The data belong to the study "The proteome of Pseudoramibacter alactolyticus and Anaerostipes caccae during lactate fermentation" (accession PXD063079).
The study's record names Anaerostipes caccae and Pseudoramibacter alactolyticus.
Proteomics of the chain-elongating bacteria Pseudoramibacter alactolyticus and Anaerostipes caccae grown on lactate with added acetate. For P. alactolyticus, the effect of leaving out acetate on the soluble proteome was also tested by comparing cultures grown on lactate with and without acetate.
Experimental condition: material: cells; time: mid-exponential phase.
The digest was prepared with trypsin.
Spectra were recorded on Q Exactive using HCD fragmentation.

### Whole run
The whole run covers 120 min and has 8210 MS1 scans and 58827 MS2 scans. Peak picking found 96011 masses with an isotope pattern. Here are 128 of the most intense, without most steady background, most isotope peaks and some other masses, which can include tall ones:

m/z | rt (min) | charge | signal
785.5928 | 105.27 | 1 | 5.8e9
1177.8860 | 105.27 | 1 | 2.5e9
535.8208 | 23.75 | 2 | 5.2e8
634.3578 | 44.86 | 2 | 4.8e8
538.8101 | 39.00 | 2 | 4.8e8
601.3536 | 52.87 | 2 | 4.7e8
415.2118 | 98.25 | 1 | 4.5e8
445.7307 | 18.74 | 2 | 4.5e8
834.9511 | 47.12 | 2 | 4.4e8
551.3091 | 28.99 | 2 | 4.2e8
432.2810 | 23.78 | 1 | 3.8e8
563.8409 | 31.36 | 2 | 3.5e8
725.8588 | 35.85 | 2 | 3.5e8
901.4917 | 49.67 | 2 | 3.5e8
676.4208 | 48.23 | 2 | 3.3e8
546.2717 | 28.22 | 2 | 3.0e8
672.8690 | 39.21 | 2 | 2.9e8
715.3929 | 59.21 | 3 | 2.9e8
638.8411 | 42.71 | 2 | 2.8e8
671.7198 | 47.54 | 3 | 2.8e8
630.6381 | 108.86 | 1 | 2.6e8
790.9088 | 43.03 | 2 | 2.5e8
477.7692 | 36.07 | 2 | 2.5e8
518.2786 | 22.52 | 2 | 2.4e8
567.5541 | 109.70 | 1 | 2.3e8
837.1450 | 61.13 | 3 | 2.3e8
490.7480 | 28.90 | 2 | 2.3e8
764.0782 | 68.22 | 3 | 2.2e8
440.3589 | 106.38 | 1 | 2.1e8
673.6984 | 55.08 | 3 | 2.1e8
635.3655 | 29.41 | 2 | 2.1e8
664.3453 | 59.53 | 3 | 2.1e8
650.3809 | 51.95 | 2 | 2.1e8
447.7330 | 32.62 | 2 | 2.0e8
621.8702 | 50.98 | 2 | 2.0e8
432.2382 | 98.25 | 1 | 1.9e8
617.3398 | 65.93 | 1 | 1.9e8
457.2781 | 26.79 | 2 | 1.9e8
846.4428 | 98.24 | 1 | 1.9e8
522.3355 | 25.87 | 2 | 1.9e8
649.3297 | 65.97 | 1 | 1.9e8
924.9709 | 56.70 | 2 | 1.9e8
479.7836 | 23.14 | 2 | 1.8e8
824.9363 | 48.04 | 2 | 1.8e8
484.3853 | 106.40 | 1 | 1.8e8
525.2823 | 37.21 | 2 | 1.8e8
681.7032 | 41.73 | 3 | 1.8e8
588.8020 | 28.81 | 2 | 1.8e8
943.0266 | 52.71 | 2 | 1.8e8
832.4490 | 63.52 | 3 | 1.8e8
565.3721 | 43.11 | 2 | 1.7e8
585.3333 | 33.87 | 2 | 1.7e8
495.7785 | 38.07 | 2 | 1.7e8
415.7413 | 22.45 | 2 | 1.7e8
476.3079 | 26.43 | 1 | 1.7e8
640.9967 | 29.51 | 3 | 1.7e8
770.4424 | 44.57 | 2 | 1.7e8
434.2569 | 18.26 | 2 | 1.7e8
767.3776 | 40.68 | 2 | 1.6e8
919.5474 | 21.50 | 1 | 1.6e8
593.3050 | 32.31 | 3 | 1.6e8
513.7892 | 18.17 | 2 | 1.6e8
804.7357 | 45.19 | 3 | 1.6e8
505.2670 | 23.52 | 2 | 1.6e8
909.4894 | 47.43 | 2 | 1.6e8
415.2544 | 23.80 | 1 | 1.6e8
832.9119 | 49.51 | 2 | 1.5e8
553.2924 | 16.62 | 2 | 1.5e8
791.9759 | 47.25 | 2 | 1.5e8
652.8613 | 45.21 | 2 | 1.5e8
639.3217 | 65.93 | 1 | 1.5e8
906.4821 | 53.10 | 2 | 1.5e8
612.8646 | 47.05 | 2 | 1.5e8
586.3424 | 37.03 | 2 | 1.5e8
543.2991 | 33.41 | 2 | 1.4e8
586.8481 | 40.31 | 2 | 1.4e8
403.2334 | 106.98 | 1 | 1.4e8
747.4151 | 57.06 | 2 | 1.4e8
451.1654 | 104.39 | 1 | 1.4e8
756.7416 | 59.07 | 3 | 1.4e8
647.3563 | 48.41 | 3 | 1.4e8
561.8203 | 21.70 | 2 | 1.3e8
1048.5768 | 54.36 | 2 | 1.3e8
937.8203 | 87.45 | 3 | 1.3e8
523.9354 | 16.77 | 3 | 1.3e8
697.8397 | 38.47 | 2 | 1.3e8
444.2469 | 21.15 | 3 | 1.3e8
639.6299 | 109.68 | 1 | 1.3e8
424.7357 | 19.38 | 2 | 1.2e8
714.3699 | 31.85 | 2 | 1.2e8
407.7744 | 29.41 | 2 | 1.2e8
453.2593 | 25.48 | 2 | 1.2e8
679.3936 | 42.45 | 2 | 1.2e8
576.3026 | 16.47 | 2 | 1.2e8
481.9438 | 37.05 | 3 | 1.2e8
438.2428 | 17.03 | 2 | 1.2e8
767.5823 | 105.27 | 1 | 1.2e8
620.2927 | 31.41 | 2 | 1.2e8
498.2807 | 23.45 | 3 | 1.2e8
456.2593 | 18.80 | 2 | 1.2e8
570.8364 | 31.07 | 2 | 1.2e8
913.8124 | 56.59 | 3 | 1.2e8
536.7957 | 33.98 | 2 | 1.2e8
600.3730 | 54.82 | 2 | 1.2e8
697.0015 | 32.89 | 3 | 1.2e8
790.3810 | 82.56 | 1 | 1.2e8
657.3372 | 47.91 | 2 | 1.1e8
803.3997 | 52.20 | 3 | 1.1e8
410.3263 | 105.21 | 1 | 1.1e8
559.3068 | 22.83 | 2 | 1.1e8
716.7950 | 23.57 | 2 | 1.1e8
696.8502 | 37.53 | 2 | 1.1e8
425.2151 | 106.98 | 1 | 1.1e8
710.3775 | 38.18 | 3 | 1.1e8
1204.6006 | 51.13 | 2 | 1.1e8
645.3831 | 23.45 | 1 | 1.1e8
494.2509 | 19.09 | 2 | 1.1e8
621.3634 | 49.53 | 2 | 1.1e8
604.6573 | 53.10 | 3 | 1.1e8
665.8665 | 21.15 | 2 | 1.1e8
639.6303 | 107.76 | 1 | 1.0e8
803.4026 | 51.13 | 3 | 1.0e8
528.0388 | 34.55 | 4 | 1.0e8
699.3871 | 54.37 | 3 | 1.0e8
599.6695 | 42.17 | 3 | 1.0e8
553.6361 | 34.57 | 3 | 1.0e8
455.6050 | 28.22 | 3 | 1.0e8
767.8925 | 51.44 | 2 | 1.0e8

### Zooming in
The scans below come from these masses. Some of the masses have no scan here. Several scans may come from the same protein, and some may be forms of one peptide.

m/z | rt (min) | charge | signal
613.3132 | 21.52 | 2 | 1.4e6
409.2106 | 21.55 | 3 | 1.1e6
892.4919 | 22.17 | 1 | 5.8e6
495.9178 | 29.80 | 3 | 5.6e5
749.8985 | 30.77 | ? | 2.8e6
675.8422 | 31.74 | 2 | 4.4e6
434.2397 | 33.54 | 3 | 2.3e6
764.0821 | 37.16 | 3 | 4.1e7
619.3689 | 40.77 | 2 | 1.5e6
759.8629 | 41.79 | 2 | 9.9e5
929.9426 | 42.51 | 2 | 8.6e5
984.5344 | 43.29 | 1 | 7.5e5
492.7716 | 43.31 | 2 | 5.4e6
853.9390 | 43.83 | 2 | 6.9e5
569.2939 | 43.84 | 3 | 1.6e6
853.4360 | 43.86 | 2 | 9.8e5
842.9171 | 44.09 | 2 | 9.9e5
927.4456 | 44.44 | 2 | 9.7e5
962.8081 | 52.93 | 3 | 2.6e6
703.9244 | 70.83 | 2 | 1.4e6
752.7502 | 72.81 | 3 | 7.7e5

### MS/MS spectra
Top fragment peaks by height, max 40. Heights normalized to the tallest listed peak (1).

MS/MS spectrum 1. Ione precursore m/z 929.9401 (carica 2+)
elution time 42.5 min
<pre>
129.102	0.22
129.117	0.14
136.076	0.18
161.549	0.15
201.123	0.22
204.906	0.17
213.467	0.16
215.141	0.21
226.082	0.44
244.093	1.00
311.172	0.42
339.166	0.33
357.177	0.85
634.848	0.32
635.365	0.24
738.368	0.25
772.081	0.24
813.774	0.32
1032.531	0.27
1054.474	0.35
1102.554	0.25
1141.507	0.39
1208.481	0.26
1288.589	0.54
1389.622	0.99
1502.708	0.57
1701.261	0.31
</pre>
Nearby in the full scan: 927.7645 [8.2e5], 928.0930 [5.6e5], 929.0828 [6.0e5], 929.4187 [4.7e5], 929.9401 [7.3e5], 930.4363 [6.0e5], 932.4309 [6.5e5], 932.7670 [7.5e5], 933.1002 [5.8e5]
Sequence: ENIITFSSNDYVDDVK - highly likely
Protein: inorganic diphosphatase (ANACAC_00651, B0MAS5, Anaerostipes caccae)
Fragment matches: y1-H2O at 129.102, immonium Y at 136.076, internal IT at 215.141, b2-H2O at 226.082, b2 at 244.093, b3-H2O at 339.166, b3 at 357.177, y6 at 738.368, y9 at 1054.474, y10 at 1141.507, y12 at 1389.622, y13 at 1502.708

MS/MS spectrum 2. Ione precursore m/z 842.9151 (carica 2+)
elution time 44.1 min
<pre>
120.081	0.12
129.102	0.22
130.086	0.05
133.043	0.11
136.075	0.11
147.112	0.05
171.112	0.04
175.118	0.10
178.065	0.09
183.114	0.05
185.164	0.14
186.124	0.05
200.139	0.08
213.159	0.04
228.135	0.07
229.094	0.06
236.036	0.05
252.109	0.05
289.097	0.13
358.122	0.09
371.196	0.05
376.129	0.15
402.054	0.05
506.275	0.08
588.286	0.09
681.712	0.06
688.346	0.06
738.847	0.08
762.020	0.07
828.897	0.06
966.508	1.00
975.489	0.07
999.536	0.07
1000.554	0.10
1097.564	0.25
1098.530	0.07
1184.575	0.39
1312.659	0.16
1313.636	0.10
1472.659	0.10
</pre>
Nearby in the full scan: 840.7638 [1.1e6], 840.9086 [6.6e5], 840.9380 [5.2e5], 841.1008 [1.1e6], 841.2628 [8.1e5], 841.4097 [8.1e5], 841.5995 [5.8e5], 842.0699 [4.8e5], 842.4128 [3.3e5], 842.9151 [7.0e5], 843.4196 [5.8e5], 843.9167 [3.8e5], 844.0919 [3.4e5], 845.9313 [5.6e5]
Sequence: LVC(+57.02)QSMPISYVMTR - almost certain
Protein: inorganic diphosphatase (ANACAC_00651, B0MAS5, Anaerostipes caccae)
Fragment matches: immonium C(cam) at 133.043, immonium Y at 136.075, y1 at 175.118, a2 at 185.164, b2 at 213.159, internal C(+57.02)Q at 289.097, internal C(+57.02)QS at 376.129, y4 at 506.275, b5 at 588.286, y8 at 966.508, y9 at 1097.564, y10 at 1184.575, y11 at 1312.659, y12 at 1472.659

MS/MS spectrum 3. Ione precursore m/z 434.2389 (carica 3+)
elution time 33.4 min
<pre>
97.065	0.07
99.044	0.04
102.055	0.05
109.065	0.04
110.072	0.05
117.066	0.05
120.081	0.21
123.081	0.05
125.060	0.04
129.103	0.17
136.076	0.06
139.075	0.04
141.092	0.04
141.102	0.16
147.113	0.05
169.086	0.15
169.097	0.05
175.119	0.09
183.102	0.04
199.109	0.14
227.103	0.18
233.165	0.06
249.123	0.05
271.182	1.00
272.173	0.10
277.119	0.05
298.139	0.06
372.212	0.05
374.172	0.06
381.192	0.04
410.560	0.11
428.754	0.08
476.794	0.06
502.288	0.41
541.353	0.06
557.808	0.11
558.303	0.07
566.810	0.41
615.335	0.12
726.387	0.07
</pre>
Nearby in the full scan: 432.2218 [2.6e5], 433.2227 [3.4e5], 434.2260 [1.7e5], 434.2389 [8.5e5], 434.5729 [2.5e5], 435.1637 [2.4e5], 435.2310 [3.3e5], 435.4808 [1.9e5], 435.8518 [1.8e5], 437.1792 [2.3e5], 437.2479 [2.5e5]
Sequence: APEFLSDIRPR - almost certain
Protein: inorganic diphosphatase (ANACAC_00651, B0MAS5, Anaerostipes caccae)
Fragment matches: immonium E at 102.055, immonium F at 120.081, a2 at 141.102, b2 at 169.097, y1 at 175.119, internal PE-CO at 199.109, internal PE at 227.103, internal EF-CO at 249.123, y4^2+ at 271.182, y2 at 272.173, internal EF at 277.119, b3 at 298.139, y6^2+ at 372.212, internal PEF at 374.172, y10^3+ at 410.560, y7^2+ at 428.754, y8^2+ at 502.288, y4 at 541.353, y9-H2O^2+ at 557.808, y9^2+ at 566.810, y10^2+ at 615.335, y6-NH3 at 726.387

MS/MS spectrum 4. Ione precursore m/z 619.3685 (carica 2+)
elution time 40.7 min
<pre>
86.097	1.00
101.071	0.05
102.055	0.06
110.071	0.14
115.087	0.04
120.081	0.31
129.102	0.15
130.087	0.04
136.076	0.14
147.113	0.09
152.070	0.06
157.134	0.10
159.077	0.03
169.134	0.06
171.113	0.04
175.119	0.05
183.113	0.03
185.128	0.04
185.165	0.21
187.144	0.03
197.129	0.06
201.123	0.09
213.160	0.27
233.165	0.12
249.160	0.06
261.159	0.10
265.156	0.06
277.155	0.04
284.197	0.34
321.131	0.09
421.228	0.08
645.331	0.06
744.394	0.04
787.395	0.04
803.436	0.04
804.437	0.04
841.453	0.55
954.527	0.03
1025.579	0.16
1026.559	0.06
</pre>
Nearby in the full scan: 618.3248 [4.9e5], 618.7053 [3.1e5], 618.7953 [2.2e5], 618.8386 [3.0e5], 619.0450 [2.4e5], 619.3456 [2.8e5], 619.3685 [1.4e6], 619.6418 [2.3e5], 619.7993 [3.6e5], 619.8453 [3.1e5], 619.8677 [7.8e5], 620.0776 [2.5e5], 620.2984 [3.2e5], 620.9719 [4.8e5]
Sequence: LVALPVLENNR - almost certain
Protein: inorganic diphosphatase (ANACAC_00651, B0MAS5, Anaerostipes caccae)
Fragment matches: immonium L/I at 86.097, immonium E at 102.055, internal AL-CO at 157.134, internal PV-CO at 169.134, internal VA at 171.113, y1 at 175.119, internal AL at 185.128, a2 at 185.165, internal PV at 197.129, b2 at 213.160, b3 at 284.197, y7^2+ at 421.228, y5 at 645.331, y6 at 744.394, y7 at 841.453, y8 at 954.527, y9 at 1025.579

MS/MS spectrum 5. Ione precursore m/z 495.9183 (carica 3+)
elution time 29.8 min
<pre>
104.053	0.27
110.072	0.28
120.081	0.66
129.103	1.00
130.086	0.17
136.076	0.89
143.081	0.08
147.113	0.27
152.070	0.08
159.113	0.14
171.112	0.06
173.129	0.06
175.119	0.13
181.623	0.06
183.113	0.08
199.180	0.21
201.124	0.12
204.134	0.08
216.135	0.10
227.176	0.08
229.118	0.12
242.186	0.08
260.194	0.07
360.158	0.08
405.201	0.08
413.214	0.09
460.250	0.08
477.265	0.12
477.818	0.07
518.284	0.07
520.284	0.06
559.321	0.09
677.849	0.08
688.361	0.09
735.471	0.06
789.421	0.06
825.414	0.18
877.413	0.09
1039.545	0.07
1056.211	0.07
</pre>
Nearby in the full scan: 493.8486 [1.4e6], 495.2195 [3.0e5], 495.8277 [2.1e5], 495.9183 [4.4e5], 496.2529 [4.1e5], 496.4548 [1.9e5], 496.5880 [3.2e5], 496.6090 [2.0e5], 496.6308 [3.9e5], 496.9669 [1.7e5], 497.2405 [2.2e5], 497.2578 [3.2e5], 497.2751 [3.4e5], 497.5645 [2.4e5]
Sequence: MSDITLHEVEGVR - almost certain
Protein: inorganic diphosphatase (ANACAC_00651, B0MAS5, Anaerostipes caccae)
Fragment matches: immonium M at 104.053, immonium H at 110.072, y1 at 175.119, y7^2+ at 413.214, y4 at 460.250, y9^2+ at 520.284, y5 at 559.321, y12^2+ at 677.849, y6 at 688.361, y7 at 825.414, y9 at 1039.545

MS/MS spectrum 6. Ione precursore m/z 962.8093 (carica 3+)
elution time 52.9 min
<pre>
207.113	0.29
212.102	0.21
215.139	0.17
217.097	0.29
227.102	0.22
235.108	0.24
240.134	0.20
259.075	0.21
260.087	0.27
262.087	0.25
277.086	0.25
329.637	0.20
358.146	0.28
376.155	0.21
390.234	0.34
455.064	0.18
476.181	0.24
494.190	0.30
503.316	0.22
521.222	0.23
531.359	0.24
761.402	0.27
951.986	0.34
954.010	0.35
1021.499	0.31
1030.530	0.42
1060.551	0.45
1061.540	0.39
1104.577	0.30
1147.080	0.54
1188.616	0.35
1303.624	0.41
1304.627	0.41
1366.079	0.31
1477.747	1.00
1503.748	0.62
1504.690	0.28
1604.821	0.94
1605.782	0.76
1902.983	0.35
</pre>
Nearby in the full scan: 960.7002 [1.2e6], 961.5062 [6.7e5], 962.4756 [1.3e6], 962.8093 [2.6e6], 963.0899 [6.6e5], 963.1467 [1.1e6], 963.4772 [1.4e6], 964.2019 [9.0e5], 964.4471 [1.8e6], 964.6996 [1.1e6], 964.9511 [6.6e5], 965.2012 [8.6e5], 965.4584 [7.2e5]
Sequence: FSSGDVSFGVGQITSLDQGELEEIKDK as its M+1 isotope - highly likely
Protein: inorganic diphosphatase (ANACAC_00651, B0MAS5, Anaerostipes caccae)
Fragment matches: a2 at 207.113, internal IT at 215.139, b2-H2O at 217.097, b2 at 235.108, internal SGD at 260.087, y3 at 390.234, b5-H2O at 476.181, b5 at 494.190, y4 at 503.316, y6 at 761.402, y17^2+ at 951.986, y19-NH3^2+ at 1021.499, y9 at 1060.551, y21^2+ at 1147.080, y10 at 1188.616, y11 at 1303.624, y11 iso1 at 1304.627, y13 at 1503.748, y14 at 1604.821, y17 at 1902.983

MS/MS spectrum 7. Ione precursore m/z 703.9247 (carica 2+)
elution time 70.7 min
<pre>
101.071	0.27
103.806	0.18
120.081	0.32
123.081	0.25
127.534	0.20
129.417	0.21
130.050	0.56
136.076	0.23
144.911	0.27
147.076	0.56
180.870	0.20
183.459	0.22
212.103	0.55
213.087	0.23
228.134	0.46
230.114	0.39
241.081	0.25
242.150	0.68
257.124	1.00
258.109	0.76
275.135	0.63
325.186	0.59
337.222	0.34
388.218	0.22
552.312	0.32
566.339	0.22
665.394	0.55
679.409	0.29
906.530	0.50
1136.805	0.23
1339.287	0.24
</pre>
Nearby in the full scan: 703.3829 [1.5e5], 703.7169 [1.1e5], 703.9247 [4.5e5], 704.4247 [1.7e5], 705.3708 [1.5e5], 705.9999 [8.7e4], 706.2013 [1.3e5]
Sequence: QLIPNILNIIQQ - almost certain
Protein: inorganic diphosphatase (ANACAC_00651, B0MAS5, Anaerostipes caccae)
Fragment matches: a1 at 101.071, y1-NH3 at 130.050, y1 at 147.076, internal PN at 212.103, internal NI at 228.134, b2 at 242.150, y2-H2O at 257.124, y2-NH3 at 258.109, y2 at 275.135, internal IPN at 325.186, b3-H2O at 337.222, y3 at 388.218, internal PNILN at 552.312, internal PNILNI at 665.394, b6 at 679.409, b8 at 906.530

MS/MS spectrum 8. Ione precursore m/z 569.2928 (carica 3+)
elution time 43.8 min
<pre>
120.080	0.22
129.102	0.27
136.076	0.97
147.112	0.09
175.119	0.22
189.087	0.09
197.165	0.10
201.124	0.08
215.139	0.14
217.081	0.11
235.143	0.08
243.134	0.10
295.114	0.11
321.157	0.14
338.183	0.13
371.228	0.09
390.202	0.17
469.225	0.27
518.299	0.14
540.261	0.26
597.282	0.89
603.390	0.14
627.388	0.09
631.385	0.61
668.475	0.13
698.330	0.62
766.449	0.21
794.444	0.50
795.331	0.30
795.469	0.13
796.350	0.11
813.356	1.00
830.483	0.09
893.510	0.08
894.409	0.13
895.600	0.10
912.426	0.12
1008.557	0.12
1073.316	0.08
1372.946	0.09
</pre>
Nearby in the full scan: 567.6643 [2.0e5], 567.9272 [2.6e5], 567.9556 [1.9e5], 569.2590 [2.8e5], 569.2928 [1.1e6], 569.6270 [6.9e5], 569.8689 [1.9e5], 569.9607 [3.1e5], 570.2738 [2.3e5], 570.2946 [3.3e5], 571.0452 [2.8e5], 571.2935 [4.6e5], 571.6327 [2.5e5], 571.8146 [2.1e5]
Sequence: KLEFIYVDTGAMYR - almost certain
Protein: Cytidylate kinase (cmk, B0MJ42, Anaerostipes caccae)
Fragment matches: immonium F at 120.080, immonium Y at 136.076, y1 at 175.119, internal DT-CO at 189.087, internal LE-CO at 215.139, internal DT at 217.081, internal LE at 243.134, internal MY at 295.114, y2-NH3 at 321.157, y2 at 338.183, b3 at 371.228, internal LEF at 390.202, y3 at 469.225, b4 at 518.299, y4 at 540.261, y5 at 597.282, a5 at 603.390, b5 at 631.385, y6 at 698.330, a6 at 766.449, b6 at 794.444, y7 at 813.356, b7 at 893.510, y8-H2O at 894.409, y8 at 912.426, b8 at 1008.557

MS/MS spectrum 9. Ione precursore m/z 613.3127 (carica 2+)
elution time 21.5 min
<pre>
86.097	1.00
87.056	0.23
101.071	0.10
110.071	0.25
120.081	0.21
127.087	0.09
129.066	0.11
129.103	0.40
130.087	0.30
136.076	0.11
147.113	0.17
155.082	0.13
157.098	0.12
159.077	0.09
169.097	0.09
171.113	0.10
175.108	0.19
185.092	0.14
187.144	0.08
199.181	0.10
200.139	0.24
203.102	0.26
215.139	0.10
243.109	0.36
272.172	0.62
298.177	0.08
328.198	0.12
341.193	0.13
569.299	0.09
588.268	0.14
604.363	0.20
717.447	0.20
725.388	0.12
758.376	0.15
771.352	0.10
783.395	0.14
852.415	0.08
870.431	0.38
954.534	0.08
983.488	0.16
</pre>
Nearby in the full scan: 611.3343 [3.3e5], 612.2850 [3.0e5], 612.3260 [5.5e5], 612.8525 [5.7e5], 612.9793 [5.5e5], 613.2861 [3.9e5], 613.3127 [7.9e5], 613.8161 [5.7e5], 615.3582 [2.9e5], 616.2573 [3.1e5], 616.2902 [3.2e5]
Sequence: AGNISDVIDHGK - almost certain
Protein: inorganic diphosphatase (ANACAC_00651, B0MAS5, Anaerostipes caccae)
Fragment matches: immonium L/I at 86.097, immonium N at 87.056, a2 at 101.071, immonium H at 110.071, b2 at 129.066, y1-H2O at 129.103, y1-NH3 at 130.087, y1 at 147.113, b3 at 243.109, y3 at 341.193, y5 at 569.299, y7 at 783.395, y8-H2O at 852.415, y8 at 870.431

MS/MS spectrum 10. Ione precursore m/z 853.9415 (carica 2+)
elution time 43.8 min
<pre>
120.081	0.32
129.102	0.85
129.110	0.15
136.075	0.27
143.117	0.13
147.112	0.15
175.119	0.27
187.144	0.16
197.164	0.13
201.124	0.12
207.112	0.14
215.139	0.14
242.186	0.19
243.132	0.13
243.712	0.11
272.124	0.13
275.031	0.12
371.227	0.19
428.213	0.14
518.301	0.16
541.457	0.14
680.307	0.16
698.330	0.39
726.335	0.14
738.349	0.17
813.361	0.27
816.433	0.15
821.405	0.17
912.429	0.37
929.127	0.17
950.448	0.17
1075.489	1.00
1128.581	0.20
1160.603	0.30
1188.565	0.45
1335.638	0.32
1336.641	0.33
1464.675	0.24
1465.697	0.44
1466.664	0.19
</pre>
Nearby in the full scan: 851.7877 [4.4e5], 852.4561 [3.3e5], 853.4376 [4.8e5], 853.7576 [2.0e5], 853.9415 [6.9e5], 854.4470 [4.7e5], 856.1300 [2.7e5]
Sequence: KLEFIYVDTGAMYR as its M+1 isotope - almost certain
Protein: Cytidylate kinase (cmk, B0MJ42, Anaerostipes caccae)
Fragment matches: immonium F at 120.081, immonium Y at 136.075, y1 at 175.119, internal LE-CO at 215.139, b2 at 242.186, internal LE at 243.132, b3 at 371.227, b4 at 518.301, y6-H2O at 680.307, y6 at 698.330, y7 at 813.361, y8 at 912.429, y9 at 1075.489, y10 at 1188.565, y11 at 1335.638, y11 iso1 at 1336.641, y12 at 1464.675

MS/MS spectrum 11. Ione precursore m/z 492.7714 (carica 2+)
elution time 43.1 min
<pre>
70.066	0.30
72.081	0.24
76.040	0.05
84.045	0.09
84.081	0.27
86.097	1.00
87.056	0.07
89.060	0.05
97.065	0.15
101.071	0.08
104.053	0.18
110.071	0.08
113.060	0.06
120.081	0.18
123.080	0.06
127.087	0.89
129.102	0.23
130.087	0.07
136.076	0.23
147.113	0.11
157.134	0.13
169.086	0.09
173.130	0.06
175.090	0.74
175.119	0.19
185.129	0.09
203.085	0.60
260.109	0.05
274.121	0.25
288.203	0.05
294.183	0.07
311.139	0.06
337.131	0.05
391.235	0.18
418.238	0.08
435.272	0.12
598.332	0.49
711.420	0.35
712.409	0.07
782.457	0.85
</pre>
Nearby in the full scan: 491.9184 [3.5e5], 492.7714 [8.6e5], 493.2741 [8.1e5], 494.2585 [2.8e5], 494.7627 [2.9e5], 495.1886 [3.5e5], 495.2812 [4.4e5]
Sequence: AMALYFIR - almost certain
Protein: Cytidylate kinase (cmk, B0MJ42, Anaerostipes caccae)
Fragment matches: immonium L/I at 86.097, immonium M at 104.053, immonium F at 120.081, immonium Y at 136.076, internal AL-CO at 157.134, a2 at 175.090, y1 at 175.119, internal AL at 185.129, b2 at 203.085, b3 at 274.121, y2 at 288.203, internal YF at 311.139, y3 at 435.272, y4 at 598.332, y5 at 711.420, y6 at 782.457

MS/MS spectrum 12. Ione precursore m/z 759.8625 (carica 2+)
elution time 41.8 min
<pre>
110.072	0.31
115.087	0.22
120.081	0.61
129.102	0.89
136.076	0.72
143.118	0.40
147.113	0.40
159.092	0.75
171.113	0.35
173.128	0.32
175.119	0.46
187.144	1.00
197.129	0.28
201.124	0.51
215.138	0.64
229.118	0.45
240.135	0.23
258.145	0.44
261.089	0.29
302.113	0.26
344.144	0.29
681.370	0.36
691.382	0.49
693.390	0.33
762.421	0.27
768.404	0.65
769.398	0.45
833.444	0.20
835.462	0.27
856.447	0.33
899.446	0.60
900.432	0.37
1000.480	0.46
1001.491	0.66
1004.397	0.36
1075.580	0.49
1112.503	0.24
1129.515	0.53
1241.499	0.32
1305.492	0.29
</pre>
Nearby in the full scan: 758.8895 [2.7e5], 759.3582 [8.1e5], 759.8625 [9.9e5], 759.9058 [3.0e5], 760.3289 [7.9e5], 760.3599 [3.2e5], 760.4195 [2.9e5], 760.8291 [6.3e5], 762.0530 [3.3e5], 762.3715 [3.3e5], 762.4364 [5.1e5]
Sequence: LGSMETMSPVYFR as its M+1 isotope - almost certain
Protein: inorganic diphosphatase (ANACAC_00651, B0MAS5, Anaerostipes caccae)
Fragment matches: immonium F at 120.081, immonium Y at 136.076, a2 at 143.118, b2 at 171.113, y1 at 175.119, b3-H2O at 240.135, b3 at 258.145, y5 at 681.370, y6 at 768.404, y7 at 899.446, y8 at 1000.480, y8 iso1 at 1001.491, y9-NH3 at 1112.503

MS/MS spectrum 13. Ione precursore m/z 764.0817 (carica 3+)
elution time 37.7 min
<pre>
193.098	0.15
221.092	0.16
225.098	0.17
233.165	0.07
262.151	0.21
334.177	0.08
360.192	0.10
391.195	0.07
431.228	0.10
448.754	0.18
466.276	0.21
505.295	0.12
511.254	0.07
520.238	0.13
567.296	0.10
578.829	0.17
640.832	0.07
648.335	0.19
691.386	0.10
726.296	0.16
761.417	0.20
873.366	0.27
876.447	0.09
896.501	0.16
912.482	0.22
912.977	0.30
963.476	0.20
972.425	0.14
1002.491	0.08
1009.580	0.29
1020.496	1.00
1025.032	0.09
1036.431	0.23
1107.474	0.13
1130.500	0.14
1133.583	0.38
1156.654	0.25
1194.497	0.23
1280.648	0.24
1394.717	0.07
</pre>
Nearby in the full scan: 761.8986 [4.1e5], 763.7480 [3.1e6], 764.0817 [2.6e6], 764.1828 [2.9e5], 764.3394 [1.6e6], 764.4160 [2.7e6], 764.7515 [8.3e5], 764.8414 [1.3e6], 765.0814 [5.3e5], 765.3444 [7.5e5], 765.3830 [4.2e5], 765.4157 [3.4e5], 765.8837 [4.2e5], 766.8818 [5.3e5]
Sequence: none found
Seems to contain ions of: KISHPVYALFIGSDIKEESR (3+, m/z 763.75): y2 at 262.151, y3 at 391.195, b4 at 466.276, y4 at 520.238, y5 at 648.335, y6 at 761.417, y7 at 876.447, b8 at 896.501, y8 at 963.476, b9 at 1009.580, y9 at 1020.496, y10 at 1133.583, b10 at 1156.654, y11 at 1280.648

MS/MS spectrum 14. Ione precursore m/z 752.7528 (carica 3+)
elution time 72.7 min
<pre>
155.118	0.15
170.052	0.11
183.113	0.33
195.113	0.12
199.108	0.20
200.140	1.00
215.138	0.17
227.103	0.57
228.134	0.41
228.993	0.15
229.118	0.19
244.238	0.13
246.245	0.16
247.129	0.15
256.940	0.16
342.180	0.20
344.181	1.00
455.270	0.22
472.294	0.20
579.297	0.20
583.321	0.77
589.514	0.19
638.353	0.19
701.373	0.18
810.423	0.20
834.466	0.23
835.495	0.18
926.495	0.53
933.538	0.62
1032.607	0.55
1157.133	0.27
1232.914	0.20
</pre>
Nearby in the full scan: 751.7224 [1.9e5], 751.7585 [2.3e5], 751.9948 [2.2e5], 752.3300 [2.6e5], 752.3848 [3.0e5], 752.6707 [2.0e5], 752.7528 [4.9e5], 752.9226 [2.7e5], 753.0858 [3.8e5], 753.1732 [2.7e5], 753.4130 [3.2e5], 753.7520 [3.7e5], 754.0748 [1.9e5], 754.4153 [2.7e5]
Sequence: no peptide assigned

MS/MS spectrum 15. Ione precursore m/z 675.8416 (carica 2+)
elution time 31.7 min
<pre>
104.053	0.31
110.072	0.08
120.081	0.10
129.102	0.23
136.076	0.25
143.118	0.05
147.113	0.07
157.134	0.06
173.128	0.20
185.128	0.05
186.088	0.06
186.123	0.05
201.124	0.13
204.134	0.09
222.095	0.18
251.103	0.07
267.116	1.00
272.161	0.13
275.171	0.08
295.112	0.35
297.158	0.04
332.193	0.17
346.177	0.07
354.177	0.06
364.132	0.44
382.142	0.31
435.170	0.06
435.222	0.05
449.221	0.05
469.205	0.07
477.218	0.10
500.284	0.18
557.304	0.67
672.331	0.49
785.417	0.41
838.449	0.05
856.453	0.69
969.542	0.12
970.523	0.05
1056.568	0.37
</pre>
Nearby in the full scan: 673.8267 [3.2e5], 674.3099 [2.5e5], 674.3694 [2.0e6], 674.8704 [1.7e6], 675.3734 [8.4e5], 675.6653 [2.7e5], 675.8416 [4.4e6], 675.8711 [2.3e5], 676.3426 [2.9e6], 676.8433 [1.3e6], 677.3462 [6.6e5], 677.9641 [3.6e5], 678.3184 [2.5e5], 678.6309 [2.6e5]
Sequence: MYSIAIDGPAGAGK - almost certain
Protein: Cytidylate kinase (cmk, B0MJ42, Anaerostipes caccae)
Fragment matches: immonium M at 104.053, y1-H2O at 129.102, immonium Y at 136.076, y1 at 147.113, internal IA-CO at 157.134, internal SI-CO at 173.128, internal IA at 185.128, internal GAG at 186.088, y2-H2O at 186.123, internal SI at 201.124, y2 at 204.134, internal YS at 251.103, a2 at 267.116, internal SIA at 272.161, y3 at 275.171, b2 at 295.112, internal PAGA at 297.158, y4 at 332.193, internal PAGAG at 354.177, b3-H2O at 364.132, b3 at 382.142, internal YSIA at 435.222, b4-H2O at 477.218, y6 at 500.284, y7 at 557.304, y8 at 672.331, y9 at 785.417, y10-H2O at 838.449, y10 at 856.453, y11 at 969.542, y12 at 1056.568

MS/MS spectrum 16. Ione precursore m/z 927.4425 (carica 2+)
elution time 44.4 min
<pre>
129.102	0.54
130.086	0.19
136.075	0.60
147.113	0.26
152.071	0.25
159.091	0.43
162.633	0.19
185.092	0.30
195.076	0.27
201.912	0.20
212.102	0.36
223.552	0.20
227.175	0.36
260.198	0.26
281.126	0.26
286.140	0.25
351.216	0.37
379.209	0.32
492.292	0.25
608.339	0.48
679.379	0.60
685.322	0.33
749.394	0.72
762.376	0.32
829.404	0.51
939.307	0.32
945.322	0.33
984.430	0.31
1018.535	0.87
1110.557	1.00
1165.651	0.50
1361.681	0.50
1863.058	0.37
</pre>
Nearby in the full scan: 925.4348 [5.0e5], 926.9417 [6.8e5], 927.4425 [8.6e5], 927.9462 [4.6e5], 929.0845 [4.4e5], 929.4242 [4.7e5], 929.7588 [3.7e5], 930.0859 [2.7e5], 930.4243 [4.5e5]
Sequence: NPDTDSIC(+57.02)SAIAYANLK as its M+1 isotope - highly likely
Protein: inorganic diphosphatase (ANACAC_00651, B0MAS5, Anaerostipes caccae)
Fragment matches: y1-H2O at 129.102, y1-NH3 at 130.086, immonium Y at 136.075, y1 at 147.113, b2-NH3 at 195.076, b2 at 212.102, y2 at 260.198, y5 at 608.339, y6 at 679.379, y10 at 1110.557

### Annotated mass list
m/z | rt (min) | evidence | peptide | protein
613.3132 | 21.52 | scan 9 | AGNISDVIDHGK | inorganic diphosphatase (B0MAS5)
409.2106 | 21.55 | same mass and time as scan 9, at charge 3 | AGNISDVIDHGK | inorganic diphosphatase (B0MAS5)
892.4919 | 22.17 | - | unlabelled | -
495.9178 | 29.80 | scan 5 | MSDITLHEVEGVR | inorganic diphosphatase (B0MAS5)
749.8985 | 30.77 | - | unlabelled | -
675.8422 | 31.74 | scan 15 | MYSIAIDGPAGAGK | cmk
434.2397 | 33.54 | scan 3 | APEFLSDIRPR | inorganic diphosphatase (B0MAS5)
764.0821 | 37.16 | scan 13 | unlabelled | -
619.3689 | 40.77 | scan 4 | LVALPVLENNR | inorganic diphosphatase (B0MAS5)
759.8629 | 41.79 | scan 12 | LGSMETMSPVYFR as its M+1 isotope | inorganic diphosphatase (B0MAS5)
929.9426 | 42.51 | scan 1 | ENIITFSSNDYVDDVK | inorganic diphosphatase (B0MAS5)
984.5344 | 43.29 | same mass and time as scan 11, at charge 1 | AMALYFIR | cmk
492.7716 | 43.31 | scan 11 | AMALYFIR | cmk
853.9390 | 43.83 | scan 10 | KLEFIYVDTGAMYR as its M+1 isotope | cmk
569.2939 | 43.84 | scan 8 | KLEFIYVDTGAMYR | cmk
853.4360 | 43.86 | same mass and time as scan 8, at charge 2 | KLEFIYVDTGAMYR | cmk
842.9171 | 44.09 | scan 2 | LVC(+57.02)QSMPISYVMTR | inorganic diphosphatase (B0MAS5)
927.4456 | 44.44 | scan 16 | NPDTDSIC(+57.02)SAIAYANLK as its M+1 isotope | inorganic diphosphatase (B0MAS5)
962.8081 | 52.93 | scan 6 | FSSGDVSFGVGQITSLDQGELEEIKDK as its M+1 isotope | inorganic diphosphatase (B0MAS5)
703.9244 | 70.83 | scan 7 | QLIPNILNIIQQ | inorganic diphosphatase (B0MAS5)
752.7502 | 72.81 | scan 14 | unlabelled | -

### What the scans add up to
- Scans 1, 2, 3, 4, 5, 6, 7, 9, 12 and 16: 10 peptides of inorganic diphosphatase (ANACAC_00651, B0MAS5, Anaerostipes caccae). These scans cover residues 11-27, 58-81, 98-108, 151-162, 239-268, 334-346, 441-467 and 533-544 of its 544 residues.
- Scans 8, 10, 11 and 15: 3 peptides of Cytidylate kinase (cmk, B0MJ42, Anaerostipes caccae). These scans cover residues 1-14 and 24-45 of its 220 residues.